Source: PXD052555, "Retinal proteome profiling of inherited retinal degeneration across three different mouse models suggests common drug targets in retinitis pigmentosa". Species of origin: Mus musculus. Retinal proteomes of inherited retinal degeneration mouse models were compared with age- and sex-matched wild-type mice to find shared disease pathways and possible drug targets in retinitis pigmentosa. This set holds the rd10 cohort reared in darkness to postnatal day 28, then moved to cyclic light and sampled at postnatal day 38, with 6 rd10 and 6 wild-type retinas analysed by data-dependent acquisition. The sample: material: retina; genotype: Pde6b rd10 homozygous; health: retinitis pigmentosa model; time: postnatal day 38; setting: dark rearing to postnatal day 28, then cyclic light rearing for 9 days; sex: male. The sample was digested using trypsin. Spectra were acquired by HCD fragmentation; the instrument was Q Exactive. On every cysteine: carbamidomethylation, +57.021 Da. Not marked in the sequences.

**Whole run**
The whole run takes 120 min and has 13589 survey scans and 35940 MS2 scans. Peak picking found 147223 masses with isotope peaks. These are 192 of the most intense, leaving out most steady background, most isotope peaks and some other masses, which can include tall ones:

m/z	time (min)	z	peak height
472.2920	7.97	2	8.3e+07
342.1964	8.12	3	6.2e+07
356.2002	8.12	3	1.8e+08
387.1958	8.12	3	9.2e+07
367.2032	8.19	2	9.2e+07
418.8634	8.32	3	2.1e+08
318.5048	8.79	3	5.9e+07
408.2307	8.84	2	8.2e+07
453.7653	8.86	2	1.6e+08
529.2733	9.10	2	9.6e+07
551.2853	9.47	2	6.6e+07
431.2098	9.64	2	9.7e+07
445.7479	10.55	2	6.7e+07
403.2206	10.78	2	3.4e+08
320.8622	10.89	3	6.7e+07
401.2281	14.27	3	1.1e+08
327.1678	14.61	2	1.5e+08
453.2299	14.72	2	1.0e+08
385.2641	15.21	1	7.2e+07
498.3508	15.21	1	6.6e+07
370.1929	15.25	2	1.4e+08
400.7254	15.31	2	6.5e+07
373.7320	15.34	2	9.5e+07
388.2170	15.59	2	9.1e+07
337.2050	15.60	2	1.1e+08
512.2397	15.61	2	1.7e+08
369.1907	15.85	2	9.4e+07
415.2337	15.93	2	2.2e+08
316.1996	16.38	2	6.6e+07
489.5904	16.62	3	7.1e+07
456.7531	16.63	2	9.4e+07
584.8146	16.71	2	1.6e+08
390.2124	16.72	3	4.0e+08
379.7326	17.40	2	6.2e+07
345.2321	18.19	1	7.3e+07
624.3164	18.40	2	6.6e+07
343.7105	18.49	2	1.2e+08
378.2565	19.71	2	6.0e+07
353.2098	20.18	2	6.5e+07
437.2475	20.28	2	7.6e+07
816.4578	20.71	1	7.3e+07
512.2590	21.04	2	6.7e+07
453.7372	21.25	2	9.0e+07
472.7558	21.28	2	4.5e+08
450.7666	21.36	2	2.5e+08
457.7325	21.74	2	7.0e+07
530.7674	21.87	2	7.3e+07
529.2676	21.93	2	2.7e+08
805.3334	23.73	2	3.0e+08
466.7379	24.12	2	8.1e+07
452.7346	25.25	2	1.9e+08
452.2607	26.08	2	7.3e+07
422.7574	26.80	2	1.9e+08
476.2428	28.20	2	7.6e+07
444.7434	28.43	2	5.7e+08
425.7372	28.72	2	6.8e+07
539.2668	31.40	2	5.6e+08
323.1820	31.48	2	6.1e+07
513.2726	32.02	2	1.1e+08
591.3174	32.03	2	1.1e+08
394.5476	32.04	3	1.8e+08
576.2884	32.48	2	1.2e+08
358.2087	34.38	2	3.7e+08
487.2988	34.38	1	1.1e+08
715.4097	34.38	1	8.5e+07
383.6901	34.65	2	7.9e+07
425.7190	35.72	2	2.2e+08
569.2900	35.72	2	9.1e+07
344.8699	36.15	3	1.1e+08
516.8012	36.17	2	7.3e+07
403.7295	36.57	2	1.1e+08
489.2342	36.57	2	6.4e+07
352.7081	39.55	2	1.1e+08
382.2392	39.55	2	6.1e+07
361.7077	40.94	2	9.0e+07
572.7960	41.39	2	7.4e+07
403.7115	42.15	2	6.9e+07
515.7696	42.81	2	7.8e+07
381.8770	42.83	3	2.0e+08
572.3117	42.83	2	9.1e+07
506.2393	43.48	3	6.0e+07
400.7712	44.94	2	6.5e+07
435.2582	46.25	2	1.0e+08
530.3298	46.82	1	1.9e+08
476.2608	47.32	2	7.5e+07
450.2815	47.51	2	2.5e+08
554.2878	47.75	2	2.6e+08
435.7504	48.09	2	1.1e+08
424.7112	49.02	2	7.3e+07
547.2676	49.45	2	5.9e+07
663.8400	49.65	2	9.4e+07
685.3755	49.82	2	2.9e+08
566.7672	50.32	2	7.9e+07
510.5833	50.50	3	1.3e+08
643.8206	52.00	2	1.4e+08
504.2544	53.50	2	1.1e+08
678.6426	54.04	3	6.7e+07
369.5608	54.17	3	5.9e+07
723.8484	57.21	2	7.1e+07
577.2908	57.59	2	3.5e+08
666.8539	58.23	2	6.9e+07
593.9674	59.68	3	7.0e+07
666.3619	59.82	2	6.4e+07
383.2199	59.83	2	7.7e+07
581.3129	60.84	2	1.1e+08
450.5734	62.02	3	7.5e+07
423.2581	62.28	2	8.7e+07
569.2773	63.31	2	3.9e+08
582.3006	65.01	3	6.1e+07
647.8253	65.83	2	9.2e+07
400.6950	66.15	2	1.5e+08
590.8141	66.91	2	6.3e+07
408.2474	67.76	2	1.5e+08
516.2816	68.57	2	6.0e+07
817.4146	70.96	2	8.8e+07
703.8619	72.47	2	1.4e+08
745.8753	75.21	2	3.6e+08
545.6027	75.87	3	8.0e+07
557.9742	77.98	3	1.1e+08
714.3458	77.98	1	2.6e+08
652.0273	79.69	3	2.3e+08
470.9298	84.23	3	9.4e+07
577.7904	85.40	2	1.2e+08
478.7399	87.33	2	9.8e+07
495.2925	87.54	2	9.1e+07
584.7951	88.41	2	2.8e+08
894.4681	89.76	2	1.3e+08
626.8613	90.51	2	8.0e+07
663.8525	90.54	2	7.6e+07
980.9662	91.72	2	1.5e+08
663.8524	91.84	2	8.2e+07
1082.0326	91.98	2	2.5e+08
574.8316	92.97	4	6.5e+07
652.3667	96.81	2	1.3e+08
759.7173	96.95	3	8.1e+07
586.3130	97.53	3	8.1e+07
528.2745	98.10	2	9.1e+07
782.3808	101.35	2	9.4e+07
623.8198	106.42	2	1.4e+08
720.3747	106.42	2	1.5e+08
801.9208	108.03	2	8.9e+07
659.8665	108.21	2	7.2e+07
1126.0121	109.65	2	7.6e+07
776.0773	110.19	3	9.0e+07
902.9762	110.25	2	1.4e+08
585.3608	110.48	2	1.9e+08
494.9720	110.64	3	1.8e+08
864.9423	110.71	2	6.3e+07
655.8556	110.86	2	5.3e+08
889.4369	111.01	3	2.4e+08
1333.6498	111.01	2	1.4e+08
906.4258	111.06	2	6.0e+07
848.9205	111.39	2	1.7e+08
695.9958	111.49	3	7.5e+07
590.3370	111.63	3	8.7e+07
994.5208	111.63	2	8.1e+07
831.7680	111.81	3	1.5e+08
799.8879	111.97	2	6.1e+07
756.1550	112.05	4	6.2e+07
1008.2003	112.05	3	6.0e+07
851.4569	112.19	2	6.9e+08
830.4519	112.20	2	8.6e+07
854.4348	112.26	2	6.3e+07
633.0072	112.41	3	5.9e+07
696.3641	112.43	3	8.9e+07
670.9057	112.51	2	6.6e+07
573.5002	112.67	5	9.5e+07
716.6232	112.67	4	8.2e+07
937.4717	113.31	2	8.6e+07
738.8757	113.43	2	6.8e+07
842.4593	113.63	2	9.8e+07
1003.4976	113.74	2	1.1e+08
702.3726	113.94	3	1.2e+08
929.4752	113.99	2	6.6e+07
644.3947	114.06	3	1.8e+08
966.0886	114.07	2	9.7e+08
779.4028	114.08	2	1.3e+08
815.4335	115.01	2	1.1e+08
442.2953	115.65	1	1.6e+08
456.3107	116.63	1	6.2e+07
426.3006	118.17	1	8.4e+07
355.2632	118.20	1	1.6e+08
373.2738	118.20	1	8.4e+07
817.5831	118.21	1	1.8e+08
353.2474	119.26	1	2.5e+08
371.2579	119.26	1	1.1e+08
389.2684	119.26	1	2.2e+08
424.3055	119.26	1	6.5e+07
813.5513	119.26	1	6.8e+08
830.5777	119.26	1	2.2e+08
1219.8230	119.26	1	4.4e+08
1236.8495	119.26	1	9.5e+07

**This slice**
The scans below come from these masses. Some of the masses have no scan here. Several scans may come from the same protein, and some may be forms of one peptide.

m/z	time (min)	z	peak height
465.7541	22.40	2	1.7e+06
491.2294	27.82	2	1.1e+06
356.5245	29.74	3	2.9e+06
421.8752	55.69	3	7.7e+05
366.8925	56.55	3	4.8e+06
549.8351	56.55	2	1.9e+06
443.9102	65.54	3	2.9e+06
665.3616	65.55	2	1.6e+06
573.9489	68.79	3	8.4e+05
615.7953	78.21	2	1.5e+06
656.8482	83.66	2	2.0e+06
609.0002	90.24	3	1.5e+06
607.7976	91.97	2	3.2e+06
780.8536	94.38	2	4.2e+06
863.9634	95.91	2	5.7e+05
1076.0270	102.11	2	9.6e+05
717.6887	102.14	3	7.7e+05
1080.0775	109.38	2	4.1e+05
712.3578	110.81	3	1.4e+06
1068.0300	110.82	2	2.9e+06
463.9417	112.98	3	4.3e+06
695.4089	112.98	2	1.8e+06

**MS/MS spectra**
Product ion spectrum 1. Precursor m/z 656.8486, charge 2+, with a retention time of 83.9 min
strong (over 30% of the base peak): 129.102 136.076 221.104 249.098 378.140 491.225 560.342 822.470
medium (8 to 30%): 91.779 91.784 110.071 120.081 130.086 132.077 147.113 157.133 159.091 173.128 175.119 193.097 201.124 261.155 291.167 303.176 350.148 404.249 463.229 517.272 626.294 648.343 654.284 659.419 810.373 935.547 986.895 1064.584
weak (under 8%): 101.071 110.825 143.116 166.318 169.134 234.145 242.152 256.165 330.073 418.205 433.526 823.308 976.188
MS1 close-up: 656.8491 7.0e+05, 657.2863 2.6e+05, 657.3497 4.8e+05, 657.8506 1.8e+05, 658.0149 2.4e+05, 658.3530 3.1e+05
Sequence: [Gln->pyro-Glu]-QHELYVGVLGSK
Reliability: 0.99
Other contenders: nothing close
What each peak is: {"y1": 147.113, "y2": 234.145, "y3": 291.167, "y4": 404.249, "y6": 560.342, "y7": 659.419, "y8": 822.470, "y9": 935.547, "y10": 1064.584, "b2": 249.098, "b3": 378.140, "b4": 491.225, "b5": 654.284, "b7": 810.373, "y1-H2O": 129.102, "y1-NH3": 130.086, "a2": 221.104, "a3": 350.148, "a4": 463.229, "a5": 626.294, "precursor-NH3 2+": 648.343, "internal VGV": 256.165, "imm(Q)": 101.071, "imm(H)": 110.071, "imm(Y)": 136.076}

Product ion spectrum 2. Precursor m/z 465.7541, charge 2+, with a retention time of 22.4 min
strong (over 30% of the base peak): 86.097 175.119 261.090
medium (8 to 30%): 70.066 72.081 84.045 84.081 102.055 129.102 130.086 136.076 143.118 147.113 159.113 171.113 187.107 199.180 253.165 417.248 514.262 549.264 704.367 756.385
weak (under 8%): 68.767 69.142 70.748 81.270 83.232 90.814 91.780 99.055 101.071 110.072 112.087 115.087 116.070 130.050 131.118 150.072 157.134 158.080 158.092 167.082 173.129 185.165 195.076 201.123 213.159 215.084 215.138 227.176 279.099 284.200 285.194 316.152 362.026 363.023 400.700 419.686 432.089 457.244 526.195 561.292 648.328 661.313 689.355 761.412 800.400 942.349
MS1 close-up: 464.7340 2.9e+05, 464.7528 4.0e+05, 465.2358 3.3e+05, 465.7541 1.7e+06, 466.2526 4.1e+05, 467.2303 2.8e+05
Sequence: TVQQGEIR
Reliability: 0.40
Other contenders: nothing close
What each peak is: {"y1": 175.119, "y3": 417.248, "b2": 201.123, "b4": 457.244, "b5": 514.262, "b7": 756.385, "y1-NH3": 158.092, "a2": 173.129, "imm(V)": 72.081, "imm(E-H2O)": 84.045, "imm(L/I)": 86.097, "imm(Q)": 101.071, "imm(E)": 102.055, "imm(R-NH3)": 112.087}

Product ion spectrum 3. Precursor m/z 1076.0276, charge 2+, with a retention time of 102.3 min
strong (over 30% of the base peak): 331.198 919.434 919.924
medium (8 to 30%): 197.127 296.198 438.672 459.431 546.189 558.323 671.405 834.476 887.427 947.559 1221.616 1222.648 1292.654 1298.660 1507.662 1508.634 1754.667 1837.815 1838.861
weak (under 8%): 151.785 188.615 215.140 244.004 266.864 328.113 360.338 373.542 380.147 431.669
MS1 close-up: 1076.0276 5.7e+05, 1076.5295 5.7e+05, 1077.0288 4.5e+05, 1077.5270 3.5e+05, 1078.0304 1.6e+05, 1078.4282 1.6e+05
Sequence: LTVPDDM[Oxidation]AANCIYLNIPSK
Reliability: 0.99
Other contenders: nothing close
What each peak is: {"y3": 331.198, "y5": 558.323, "y6": 671.405, "y7": 834.476, "y8": 947.559, "y10": 1221.616, "y11": 1292.654, "y16": 1837.815, "y16 2+": 919.434, "b2": 215.140, "y16-CH4SO 2+": 887.427, "b2-H2O": 197.127, "b3-H2O": 296.198, "internal PDD": 328.113, "internal PDDM[Oxidation]A": 546.189}

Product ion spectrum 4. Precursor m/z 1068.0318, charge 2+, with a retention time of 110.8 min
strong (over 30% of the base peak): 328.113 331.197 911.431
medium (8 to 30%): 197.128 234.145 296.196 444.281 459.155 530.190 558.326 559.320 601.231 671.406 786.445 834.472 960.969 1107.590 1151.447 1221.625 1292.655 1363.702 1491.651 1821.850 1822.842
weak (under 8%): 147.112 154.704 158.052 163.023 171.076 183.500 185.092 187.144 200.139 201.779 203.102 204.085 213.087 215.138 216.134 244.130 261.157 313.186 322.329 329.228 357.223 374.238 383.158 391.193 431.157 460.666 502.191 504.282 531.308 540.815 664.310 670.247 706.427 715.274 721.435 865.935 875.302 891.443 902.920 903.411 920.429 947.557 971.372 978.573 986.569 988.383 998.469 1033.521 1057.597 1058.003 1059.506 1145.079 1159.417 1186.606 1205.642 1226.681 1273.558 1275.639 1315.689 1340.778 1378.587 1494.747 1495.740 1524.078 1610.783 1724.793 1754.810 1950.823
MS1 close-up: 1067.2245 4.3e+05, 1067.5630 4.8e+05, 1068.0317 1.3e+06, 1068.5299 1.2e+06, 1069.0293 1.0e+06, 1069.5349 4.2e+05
Relative to scan 3, the neutral mass is about 15.99 Da lighter. Shared peaks include that scan's b2, y3, y5, y6, y7, y8, y10 and y11. Moved by the same mass, divided by the ion's charge: scan 3's y16 to 1821.850, y16 2+ to 911.431.
Sequence: LTVPDDMAANCIYLNIPSK
Reliability: 0.99
Other contenders: nothing close
What each peak is: {"y1": 147.112, "y2": 234.145, "y3": 331.197, "y4": 444.281, "y5": 558.326, "y6": 671.406, "y7": 834.472, "y8": 947.557, "y9": 1107.590, "y10": 1221.625, "y11": 1292.655, "y12": 1363.702, "y13": 1494.747, "y15": 1724.793, "y16": 1821.850, "y16 2+": 911.431, "y17 2+": 960.969, "b2": 215.138, "y2-H2O": 216.134, "y3-H2O": 313.186, "y11-NH3": 1275.639, "y16-NH3 2+": 902.920, "b2-H2O": 197.128, "b3-H2O": 296.196, "a2": 187.144, "precursor-NH3 2+": 1059.506, "internal PS": 185.092, "internal PD": 213.087, "internal PDD": 328.113, "internal PDDM": 459.155, "internal IYLN": 504.282, "internal PDDMA": 530.190, "internal PDDMAA": 601.231, "y13 iso1": 1495.740, "y16 iso1": 1822.842}
Likely also present: RTVPPAVTGVTFLSGGQSEEEASINLNAINK, 3+, precursor 1067.23. Ions: y2 261.157, b3 357.223, y3 374.238, y5 559.320, b7 721.435, y7 786.445, b10 978.573, y9 986.569, y10 1057.597, b12 1226.681, y12 1315.689

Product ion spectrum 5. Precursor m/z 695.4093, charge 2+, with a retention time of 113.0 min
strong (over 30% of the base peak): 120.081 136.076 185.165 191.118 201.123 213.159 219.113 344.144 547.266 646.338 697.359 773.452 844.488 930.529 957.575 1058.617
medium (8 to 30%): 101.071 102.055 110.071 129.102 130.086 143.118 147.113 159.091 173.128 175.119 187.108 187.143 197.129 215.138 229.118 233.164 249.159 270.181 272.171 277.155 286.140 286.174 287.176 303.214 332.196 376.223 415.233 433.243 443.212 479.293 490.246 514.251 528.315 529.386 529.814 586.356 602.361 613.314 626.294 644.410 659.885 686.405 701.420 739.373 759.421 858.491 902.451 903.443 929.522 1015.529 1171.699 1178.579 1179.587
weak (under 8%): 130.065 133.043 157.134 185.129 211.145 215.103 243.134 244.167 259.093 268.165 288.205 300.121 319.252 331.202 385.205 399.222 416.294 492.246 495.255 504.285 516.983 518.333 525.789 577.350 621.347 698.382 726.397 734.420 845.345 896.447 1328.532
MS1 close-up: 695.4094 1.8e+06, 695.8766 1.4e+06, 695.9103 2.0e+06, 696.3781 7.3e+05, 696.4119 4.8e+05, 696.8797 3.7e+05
Sequence: AFLTLAEDILRK
Reliability: 0.99
Other contenders: nothing close
What each peak is: {"y1": 147.113, "y2": 303.214, "y3": 416.294, "y4": 529.386, "y5": 644.410, "y6": 773.452, "y7": 844.488, "y8": 957.575, "y8 2+": 479.293, "y9": 1058.617, "y9 2+": 529.814, "y10": 1171.699, "y10 2+": 586.356, "y11 2+": 659.885, "b2": 219.113, "b3": 332.196, "b4": 433.243, "y1-H2O": 129.102, "y1-NH3": 130.086, "y10-H2O 2+": 577.350, "b4-H2O": 415.233, "b5-H2O": 528.315, "a2": 191.118, "precursor-H2O 2+": 686.405, "internal LA-CO": 157.134, "internal LA": 185.129, "internal LT-CO": 187.143, "internal LT-H2O": 197.129, "internal DI-CO": 201.123, "internal LT": 215.138, "internal DI": 229.118, "internal TLA-H2O": 268.165, "internal TLA": 286.174, "imm(E)": 102.055, "imm(F)": 120.081}

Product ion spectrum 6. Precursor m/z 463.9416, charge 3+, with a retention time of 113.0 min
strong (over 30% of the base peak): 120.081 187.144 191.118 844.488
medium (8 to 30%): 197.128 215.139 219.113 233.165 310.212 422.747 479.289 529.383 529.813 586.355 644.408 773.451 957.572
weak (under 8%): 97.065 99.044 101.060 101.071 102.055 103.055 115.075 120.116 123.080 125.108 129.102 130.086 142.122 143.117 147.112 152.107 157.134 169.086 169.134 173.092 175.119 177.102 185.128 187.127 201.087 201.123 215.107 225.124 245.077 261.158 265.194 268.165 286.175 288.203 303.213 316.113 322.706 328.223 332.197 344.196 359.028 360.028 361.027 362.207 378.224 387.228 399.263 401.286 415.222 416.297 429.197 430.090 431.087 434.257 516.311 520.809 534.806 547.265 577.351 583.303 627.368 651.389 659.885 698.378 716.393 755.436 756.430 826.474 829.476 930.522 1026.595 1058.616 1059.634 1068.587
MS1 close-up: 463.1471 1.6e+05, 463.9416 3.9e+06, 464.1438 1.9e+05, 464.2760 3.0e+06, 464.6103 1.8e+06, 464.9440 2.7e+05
The same neutral mass as scan 5, at another charge and at about the same time. Shared peaks include scan 5's y6, y7, y8, y8 2+, y9, y9 2+, y10 2+ and y11 2+.
Sequence: AFLTLAEDILRK
Reliability: 0.99
Other contenders: nothing close
What each peak is: {"y1": 147.112, "y2": 303.213, "y3": 416.297, "y4": 529.383, "y4 2+": 265.194, "y5": 644.408, "y5 2+": 322.706, "y6": 773.451, "y6 2+": 387.228, "y7": 844.488, "y7 2+": 422.747, "y8": 957.572, "y8 2+": 479.289, "y9": 1058.616, "y9 2+": 529.813, "y10 2+": 586.355, "y11 2+": 659.885, "b2": 219.113, "b3": 332.197, "y1-H2O": 129.102, "y1-NH3": 130.086, "y6-H2O": 755.436, "y6-NH3": 756.430, "y6-H2O 2+": 378.224, "y7-H2O": 826.474, "y9-H2O 2+": 520.809, "y10-H2O 2+": 577.351, "a2": 191.118, "internal LA-CO": 157.134, "internal AE-CO": 173.092, "internal LA": 185.128, "internal LT-CO": 187.144, "internal LT-H2O": 197.128, "internal AE": 201.087, "internal LT": 215.139, "internal FL-CO": 233.165, "internal ED": 245.077, "internal FL": 261.158, "internal TLA-H2O": 268.165, "internal TLA": 286.175, "internal LTL-H2O": 310.212, "internal AED": 316.113, "internal LTL": 328.223, "internal FLT-H2O": 344.196, "internal FLT": 362.207, "internal LTLA": 399.263, "internal LAED": 429.197, "imm(E)": 102.055, "imm(F)": 120.081}

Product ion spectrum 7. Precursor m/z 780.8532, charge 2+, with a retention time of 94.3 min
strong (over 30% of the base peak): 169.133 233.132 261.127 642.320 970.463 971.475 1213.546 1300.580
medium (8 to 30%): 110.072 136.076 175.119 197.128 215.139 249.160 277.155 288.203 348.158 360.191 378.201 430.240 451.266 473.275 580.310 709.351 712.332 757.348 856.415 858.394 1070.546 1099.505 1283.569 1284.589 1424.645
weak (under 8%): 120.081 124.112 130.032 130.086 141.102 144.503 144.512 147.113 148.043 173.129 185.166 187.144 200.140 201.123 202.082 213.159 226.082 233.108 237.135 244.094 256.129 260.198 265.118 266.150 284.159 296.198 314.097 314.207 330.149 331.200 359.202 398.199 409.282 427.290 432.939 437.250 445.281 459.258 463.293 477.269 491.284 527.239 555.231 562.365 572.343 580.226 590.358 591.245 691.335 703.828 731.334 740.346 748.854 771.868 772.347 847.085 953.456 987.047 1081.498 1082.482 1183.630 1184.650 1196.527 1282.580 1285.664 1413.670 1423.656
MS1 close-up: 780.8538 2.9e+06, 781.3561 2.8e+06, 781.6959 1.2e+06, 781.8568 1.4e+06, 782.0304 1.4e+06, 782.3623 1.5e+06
Sequence: M[Oxidation]LSNENFEEYLR
Reliability: 0.99
Other contenders: nothing close
What each peak is: {"y1": 175.119, "y2": 288.203, "y3": 451.266, "y4": 580.310, "y5": 709.351, "y6": 856.415, "y7": 970.463, "y8": 1099.505, "y9": 1213.546, "y10": 1300.580, "y11": 1413.670, "b2": 261.127, "b3": 348.158, "b5": 591.245, "y5-H2O": 691.335, "y8-H2O": 1081.498, "y8-NH3": 1082.482, "y9-NH3": 1196.527, "y10-H2O": 1282.580, "b2-CH4SO": 197.128, "b3-CH4SO": 284.159, "b3-H2O": 330.149, "a2": 233.132, "precursor-CH4SO 2+": 748.854, "precursor-NH3 2+": 772.347, "internal LS-CO": 173.129, "internal LS": 201.123, "internal SN": 202.082, "internal NE-H2O": 226.082, "internal NE": 244.094, "imm(F)": 120.081, "imm(Y)": 136.076}
Likely also present: LYTLVLTDPDAPSR, 2+, precursor 780.92. Ions: b2 277.155, y3 359.202, b3 378.201, y4 430.240, b4 491.284, b5 590.358, y6 642.320, y7 757.348, y8 858.394, y9 971.475, y10 1070.546, y11 1183.630

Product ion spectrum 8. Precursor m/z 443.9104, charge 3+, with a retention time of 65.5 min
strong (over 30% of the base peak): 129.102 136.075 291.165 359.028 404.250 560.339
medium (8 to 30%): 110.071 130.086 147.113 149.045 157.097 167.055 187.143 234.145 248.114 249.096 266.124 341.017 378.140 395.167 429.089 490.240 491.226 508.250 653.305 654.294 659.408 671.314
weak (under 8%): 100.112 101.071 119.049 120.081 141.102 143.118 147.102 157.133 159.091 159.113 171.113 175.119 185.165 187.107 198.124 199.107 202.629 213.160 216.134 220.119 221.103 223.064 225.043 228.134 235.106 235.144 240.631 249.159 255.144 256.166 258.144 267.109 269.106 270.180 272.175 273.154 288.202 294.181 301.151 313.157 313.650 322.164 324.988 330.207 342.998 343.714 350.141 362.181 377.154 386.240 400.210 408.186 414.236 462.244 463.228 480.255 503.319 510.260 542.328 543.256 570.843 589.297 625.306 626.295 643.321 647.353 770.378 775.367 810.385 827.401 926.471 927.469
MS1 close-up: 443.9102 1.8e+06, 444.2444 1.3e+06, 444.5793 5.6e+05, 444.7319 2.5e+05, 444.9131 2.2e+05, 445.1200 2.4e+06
Against scan 1, this peptide measures about 17.03 Da heavier. The peaks in common include scan 1's y1, y2, y3, y4, y6 and y7. Moved by the same mass: that scan's b2 to 266.124, b3 to 395.167, b4 to 508.250, b5 to 671.314, b7 to 827.401.
Sequence: QHELYVGVLGSK
Reliability: 0.99
Other contenders: nothing close
What each peak is: {"y1": 147.113, "y2": 234.145, "y3": 291.165, "y4": 404.250, "y4 2+": 202.629, "y5": 503.319, "y6": 560.339, "y7": 659.408, "y7 2+": 330.207, "b2": 266.124, "b3": 395.167, "b4": 508.250, "b5": 671.314, "b6": 770.378, "b7": 827.401, "b8": 926.471, "y1-H2O": 129.102, "y1-NH3": 130.086, "y2-H2O": 216.134, "y3-H2O": 273.154, "y4-H2O": 386.240, "y6-H2O": 542.328, "b2-H2O": 248.114, "b2-NH3": 249.096, "b3-H2O": 377.154, "b3-NH3": 378.140, "b4-H2O": 490.240, "b4-NH3": 491.226, "b5-H2O": 653.305, "b5-NH3": 654.294, "a1": 101.071, "a4": 480.255, "a5": 643.321, "internal LG-CO": 143.118, "internal VG": 157.097, "internal LG": 171.113, "internal VL-CO": 185.165, "internal VL": 213.160, "internal VGV": 256.166, "internal LGS": 258.144, "internal HE": 267.109, "internal GVL": 270.180, "internal HELY": 543.256, "imm(H)": 110.071, "imm(Y)": 136.075, "b8 iso1": 927.469}

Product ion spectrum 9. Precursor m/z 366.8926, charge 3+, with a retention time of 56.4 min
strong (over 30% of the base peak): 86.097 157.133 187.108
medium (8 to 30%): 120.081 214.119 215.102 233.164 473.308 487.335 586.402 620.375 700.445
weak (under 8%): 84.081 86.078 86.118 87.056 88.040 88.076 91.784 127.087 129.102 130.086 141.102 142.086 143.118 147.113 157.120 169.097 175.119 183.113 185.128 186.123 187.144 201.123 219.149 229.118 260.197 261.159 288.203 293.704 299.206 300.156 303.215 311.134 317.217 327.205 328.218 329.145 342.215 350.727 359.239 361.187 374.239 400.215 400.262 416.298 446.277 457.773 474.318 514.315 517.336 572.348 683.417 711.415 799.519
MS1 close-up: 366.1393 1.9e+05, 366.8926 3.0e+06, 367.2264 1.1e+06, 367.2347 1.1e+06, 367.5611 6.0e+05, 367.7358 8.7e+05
Sequence: ALDVNVALRK
Reliability: 0.99
Other contenders: nothing close
What each peak is: {"y1": 147.113, "y2": 303.215, "y3": 416.298, "y4": 487.335, "y5": 586.402, "y5 2+": 293.704, "y6": 700.445, "y6 2+": 350.727, "y7": 799.519, "y7 2+": 400.262, "y8 2+": 457.773, "y9 2+": 514.315, "b2": 185.128, "b3": 300.156, "y1-H2O": 129.102, "y1-NH3": 130.086, "y6-NH3": 683.417, "y6-NH3 2+": 342.215, "a2": 157.133, "internal VN-CO": 186.123, "internal DV-CO": 187.108, "internal LD-CO": 201.123, "internal VN": 214.119, "internal DV": 215.102, "internal LD": 229.118, "internal DVN": 329.145, "imm(K-NH3)": 84.081, "imm(L/I)": 86.097, "imm(N)": 87.056, "imm(D)": 88.040}

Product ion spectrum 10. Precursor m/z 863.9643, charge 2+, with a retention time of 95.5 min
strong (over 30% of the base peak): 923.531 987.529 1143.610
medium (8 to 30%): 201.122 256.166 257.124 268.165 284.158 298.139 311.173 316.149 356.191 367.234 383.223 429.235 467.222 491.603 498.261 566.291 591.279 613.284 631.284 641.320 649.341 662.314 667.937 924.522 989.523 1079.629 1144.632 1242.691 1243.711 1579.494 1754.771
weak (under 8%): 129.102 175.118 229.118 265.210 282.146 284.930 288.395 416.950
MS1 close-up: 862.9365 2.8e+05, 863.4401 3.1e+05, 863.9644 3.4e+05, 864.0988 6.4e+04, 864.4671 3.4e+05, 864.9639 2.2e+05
Sequence: EVAGQVGVPLQDLM[Oxidation]VR
Reliability: 0.90
Other contenders: nothing close
What each peak is: {"y1": 175.118, "y5": 649.341, "y8": 987.529, "y10": 1143.610, "y11": 1242.691, "b2": 229.118, "b7": 641.320, "y8-CH4SO": 923.531, "b3-H2O": 282.146, "b5-H2O": 467.222, "b6-H2O": 566.291, "a2": 201.122, "internal VGV": 256.166, "internal AGQ": 257.124, "internal VAGQ": 356.191, "internal GVPL": 367.234}

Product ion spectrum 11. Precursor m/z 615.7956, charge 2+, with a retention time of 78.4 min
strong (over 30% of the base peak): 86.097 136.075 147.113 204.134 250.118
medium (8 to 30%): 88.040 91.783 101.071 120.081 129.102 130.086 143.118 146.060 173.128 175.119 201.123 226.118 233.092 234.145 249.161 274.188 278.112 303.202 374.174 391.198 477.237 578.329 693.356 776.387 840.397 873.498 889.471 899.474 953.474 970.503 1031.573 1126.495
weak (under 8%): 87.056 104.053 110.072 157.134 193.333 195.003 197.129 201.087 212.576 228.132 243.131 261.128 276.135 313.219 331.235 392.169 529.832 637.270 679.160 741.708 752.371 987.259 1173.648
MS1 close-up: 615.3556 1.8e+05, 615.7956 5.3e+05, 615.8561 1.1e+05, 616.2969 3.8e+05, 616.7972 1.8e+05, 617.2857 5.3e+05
Sequence: NYIM[Oxidation]DFQVGK
Reliability: 0.99
Other contenders: nothing close
What each peak is: {"y1": 147.113, "y2": 204.134, "y3": 303.202, "y5": 578.329, "y6": 693.356, "y7": 840.397, "y8": 953.474, "y8 2+": 477.237, "b2": 278.112, "b3": 391.198, "y1-H2O": 129.102, "y1-NH3": 130.086, "y7-CH4SO": 776.387, "y8-CH4SO": 889.471, "b3-NH3": 374.174, "a1": 87.056, "a2": 250.118, "internal QV": 228.132, "internal IM[Oxidation]": 261.128, "internal FQ": 276.135, "imm(L/I)": 86.097, "imm(D)": 88.040, "imm(Q)": 101.071, "imm(M)": 104.053, "imm(F)": 120.081, "imm(Y)": 136.075}

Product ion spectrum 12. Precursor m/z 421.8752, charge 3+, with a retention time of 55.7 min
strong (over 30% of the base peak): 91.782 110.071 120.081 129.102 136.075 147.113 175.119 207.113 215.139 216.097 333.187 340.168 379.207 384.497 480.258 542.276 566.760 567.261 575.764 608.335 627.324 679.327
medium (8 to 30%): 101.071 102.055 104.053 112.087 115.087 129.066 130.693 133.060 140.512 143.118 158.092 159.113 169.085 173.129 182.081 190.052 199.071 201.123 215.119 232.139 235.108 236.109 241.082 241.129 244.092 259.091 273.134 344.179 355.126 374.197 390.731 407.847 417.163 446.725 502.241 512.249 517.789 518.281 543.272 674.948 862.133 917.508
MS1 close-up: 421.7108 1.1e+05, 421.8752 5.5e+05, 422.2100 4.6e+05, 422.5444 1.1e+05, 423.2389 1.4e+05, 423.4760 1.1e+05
Sequence: LEENVHYFGR
Reliability: 0.99
Other contenders: nothing close
What each peak is: {"y1": 175.119, "y2": 232.139, "y3": 379.207, "y4": 542.276, "y5": 679.327, "y5 2+": 340.168, "y7 2+": 446.725, "y9 2+": 575.764, "y1-NH3": 158.092, "y8-H2O 2+": 502.241, "y9-H2O 2+": 566.760, "a2": 215.139, "a3": 344.179, "internal EN-CO": 216.097, "internal EE-H2O": 241.082, "internal EN": 244.092, "internal EE": 259.091, "imm(E)": 102.055, "imm(H)": 110.071, "imm(R-NH3)": 112.087, "imm(F)": 120.081, "imm(Y)": 136.075, "y9-H2O 2+ iso1": 567.261}

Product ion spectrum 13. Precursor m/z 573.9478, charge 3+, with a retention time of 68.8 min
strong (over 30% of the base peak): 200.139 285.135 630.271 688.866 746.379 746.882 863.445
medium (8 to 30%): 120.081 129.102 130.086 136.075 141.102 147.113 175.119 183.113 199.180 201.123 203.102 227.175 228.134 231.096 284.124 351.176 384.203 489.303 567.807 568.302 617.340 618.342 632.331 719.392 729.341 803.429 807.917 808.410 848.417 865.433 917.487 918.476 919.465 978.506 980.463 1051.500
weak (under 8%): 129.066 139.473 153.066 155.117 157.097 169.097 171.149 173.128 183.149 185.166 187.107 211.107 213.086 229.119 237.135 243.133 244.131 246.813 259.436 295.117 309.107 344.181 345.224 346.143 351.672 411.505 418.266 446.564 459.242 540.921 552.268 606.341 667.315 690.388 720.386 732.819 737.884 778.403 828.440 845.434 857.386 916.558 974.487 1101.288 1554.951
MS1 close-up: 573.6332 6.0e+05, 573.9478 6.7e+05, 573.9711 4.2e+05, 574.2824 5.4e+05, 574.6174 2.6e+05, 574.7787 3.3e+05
Sequence: FHVMDVQGSTEASAIK
Reliability: 0.90
Other contenders: nothing close
What each peak is: {"y1": 147.113, "y4": 418.266, "y5": 489.303, "y6": 618.342, "y7": 719.392, "y9": 863.445, "b2": 285.135, "b3": 384.203, "b5": 630.271, "b6": 729.341, "b7": 857.386, "y1-H2O": 129.102, "y1-NH3": 130.086, "y4-NH3 2+": 201.123, "y9-H2O": 845.434, "y10-NH3": 974.487, "internal VMD": 346.143, "imm(F)": 120.081}

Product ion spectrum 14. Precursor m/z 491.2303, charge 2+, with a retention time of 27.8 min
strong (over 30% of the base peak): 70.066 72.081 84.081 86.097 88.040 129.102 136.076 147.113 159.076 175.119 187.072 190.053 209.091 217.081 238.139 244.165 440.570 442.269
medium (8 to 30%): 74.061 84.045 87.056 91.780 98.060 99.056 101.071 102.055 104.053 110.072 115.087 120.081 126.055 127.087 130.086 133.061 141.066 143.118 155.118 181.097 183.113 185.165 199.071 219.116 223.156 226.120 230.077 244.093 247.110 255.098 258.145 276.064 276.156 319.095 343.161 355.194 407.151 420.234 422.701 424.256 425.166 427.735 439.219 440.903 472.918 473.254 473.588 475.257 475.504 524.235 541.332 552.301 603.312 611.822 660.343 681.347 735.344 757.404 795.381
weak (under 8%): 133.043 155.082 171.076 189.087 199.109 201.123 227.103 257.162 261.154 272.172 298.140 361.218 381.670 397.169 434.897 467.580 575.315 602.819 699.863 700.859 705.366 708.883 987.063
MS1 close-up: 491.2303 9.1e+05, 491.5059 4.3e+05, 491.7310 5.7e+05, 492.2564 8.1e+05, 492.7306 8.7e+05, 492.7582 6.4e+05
Sequence: DANEIYEK
Reliability: 0.99
Other contenders: nothing close
What each peak is: {"y1": 147.113, "y2": 276.156, "y3": 439.219, "y4": 552.301, "y5": 681.347, "y6": 795.381, "b2": 187.072, "y1-H2O": 129.102, "y1-NH3": 130.086, "y2-H2O": 258.145, "a1": 88.040, "a2": 159.076, "imm(E-H2O)": 84.045, "imm(K-NH3)": 84.081, "imm(L/I)": 86.097, "imm(N)": 87.056, "imm(E)": 102.055, "imm(Y)": 136.076}

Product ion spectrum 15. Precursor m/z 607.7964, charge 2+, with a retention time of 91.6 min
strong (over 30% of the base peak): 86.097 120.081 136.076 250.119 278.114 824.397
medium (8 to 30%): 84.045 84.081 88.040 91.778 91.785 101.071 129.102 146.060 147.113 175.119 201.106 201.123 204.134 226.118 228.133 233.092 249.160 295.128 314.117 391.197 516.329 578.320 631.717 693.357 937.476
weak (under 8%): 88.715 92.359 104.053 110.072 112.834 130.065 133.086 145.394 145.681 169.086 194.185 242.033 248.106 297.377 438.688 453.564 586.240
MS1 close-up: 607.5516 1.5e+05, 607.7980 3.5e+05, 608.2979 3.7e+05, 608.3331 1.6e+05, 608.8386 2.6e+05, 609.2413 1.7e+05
Compared with scan 11, the neutral mass is about 16.00 Da lighter. The peaks in common include scan 11's b2, b3, y1, y2 and y6. Moved by the same mass: that scan's y7 to 824.397, y8 to 937.476.
Sequence: NYIMDFQVGK
Reliability: 0.99
Other contenders: nothing close
What each peak is: {"y1": 147.113, "y2": 204.134, "y6": 693.357, "y7": 824.397, "y8": 937.476, "b2": 278.114, "b3": 391.197, "y1-H2O": 129.102, "a2": 250.119, "internal QV": 228.133, "imm(Q-NH3)": 84.045, "imm(K-NH3)": 84.081, "imm(L/I)": 86.097, "imm(D)": 88.040, "imm(Q)": 101.071, "imm(M)": 104.053, "imm(F)": 120.081, "imm(Y)": 136.076}

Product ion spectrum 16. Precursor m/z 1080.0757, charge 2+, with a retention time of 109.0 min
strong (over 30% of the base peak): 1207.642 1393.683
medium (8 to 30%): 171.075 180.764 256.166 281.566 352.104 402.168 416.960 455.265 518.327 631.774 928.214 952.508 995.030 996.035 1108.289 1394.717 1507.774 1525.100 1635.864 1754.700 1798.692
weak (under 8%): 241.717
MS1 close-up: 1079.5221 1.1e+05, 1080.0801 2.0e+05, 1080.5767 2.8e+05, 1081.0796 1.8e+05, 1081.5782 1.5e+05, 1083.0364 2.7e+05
Sequence: GLP[Oxidation]GIAGALGEP[Oxidation]GPLGISGPP[Oxidation]GAR
Reliability: 0.30
Other contenders: nothing close
What each peak is: {"y13": 1207.642, "y15": 1393.683, "y22 2+": 995.030, "b11": 952.508, "a3": 256.166, "internal P[Oxidation]G": 171.075}

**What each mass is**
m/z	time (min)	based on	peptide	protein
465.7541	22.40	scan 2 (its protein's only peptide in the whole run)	TVQQGEIR (only a guess)	Dgkk, if the peptide is right (rests on one peptide)
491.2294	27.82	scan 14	DANEIYEK	Clic6
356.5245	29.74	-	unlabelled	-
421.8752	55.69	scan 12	LEENVHYFGR	Acad9
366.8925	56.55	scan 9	ALDVNVALRK	Rbp1
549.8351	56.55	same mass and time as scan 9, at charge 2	ALDVNVALRK	Rbp1
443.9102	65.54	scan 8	QHELYVGVLGSK	Ddah1
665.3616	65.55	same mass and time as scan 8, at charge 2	QHELYVGVLGSK	Ddah1
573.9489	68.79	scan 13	FHVMDVQGSTEASAIK	Pdia4
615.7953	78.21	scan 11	NYIM[Oxidation]DFQVGK	Rbp1
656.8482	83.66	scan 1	[Gln->pyro-Glu]-QHELYVGVLGSK	Ddah1
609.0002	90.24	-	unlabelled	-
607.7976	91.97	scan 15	NYIMDFQVGK	Rbp1
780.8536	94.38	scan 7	M[Oxidation]LSNENFEEYLR	Rbp1
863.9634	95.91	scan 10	EVAGQVGVPLQDLM[Oxidation]VR	Dnpep
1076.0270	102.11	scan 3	LTVPDDM[Oxidation]AANCIYLNIPSK	Ddah1
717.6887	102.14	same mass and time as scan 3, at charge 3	LTVPDDM[Oxidation]AANCIYLNIPSK	Ddah1
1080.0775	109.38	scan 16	GLP[Oxidation]GIAGALGEP[Oxidation]GPLGISGPP[Oxidation]GAR (only a guess)	Col1a2, if the peptide is right
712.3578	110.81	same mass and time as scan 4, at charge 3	LTVPDDMAANCIYLNIPSK	Ddah1
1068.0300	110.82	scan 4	LTVPDDMAANCIYLNIPSK	Ddah1
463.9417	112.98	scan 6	AFLTLAEDILRK	Rab10
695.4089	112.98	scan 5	AFLTLAEDILRK	Rab10

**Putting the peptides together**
- Scans 1, 3, 4 and 8: 2 peptides of N(G),N(G)-dimethylarginine dimethylaminohydrolase 1 (Ddah1, Q9CWS0). These scans cover residues 46-57 and 212-230 of its 285 residues.
- Scans 7, 9, 11 and 15: 3 peptides of Retinol-binding protein 1 (Rbp1, Q00915). These scans cover residues 11-32 and 60-69 of its 135 residues.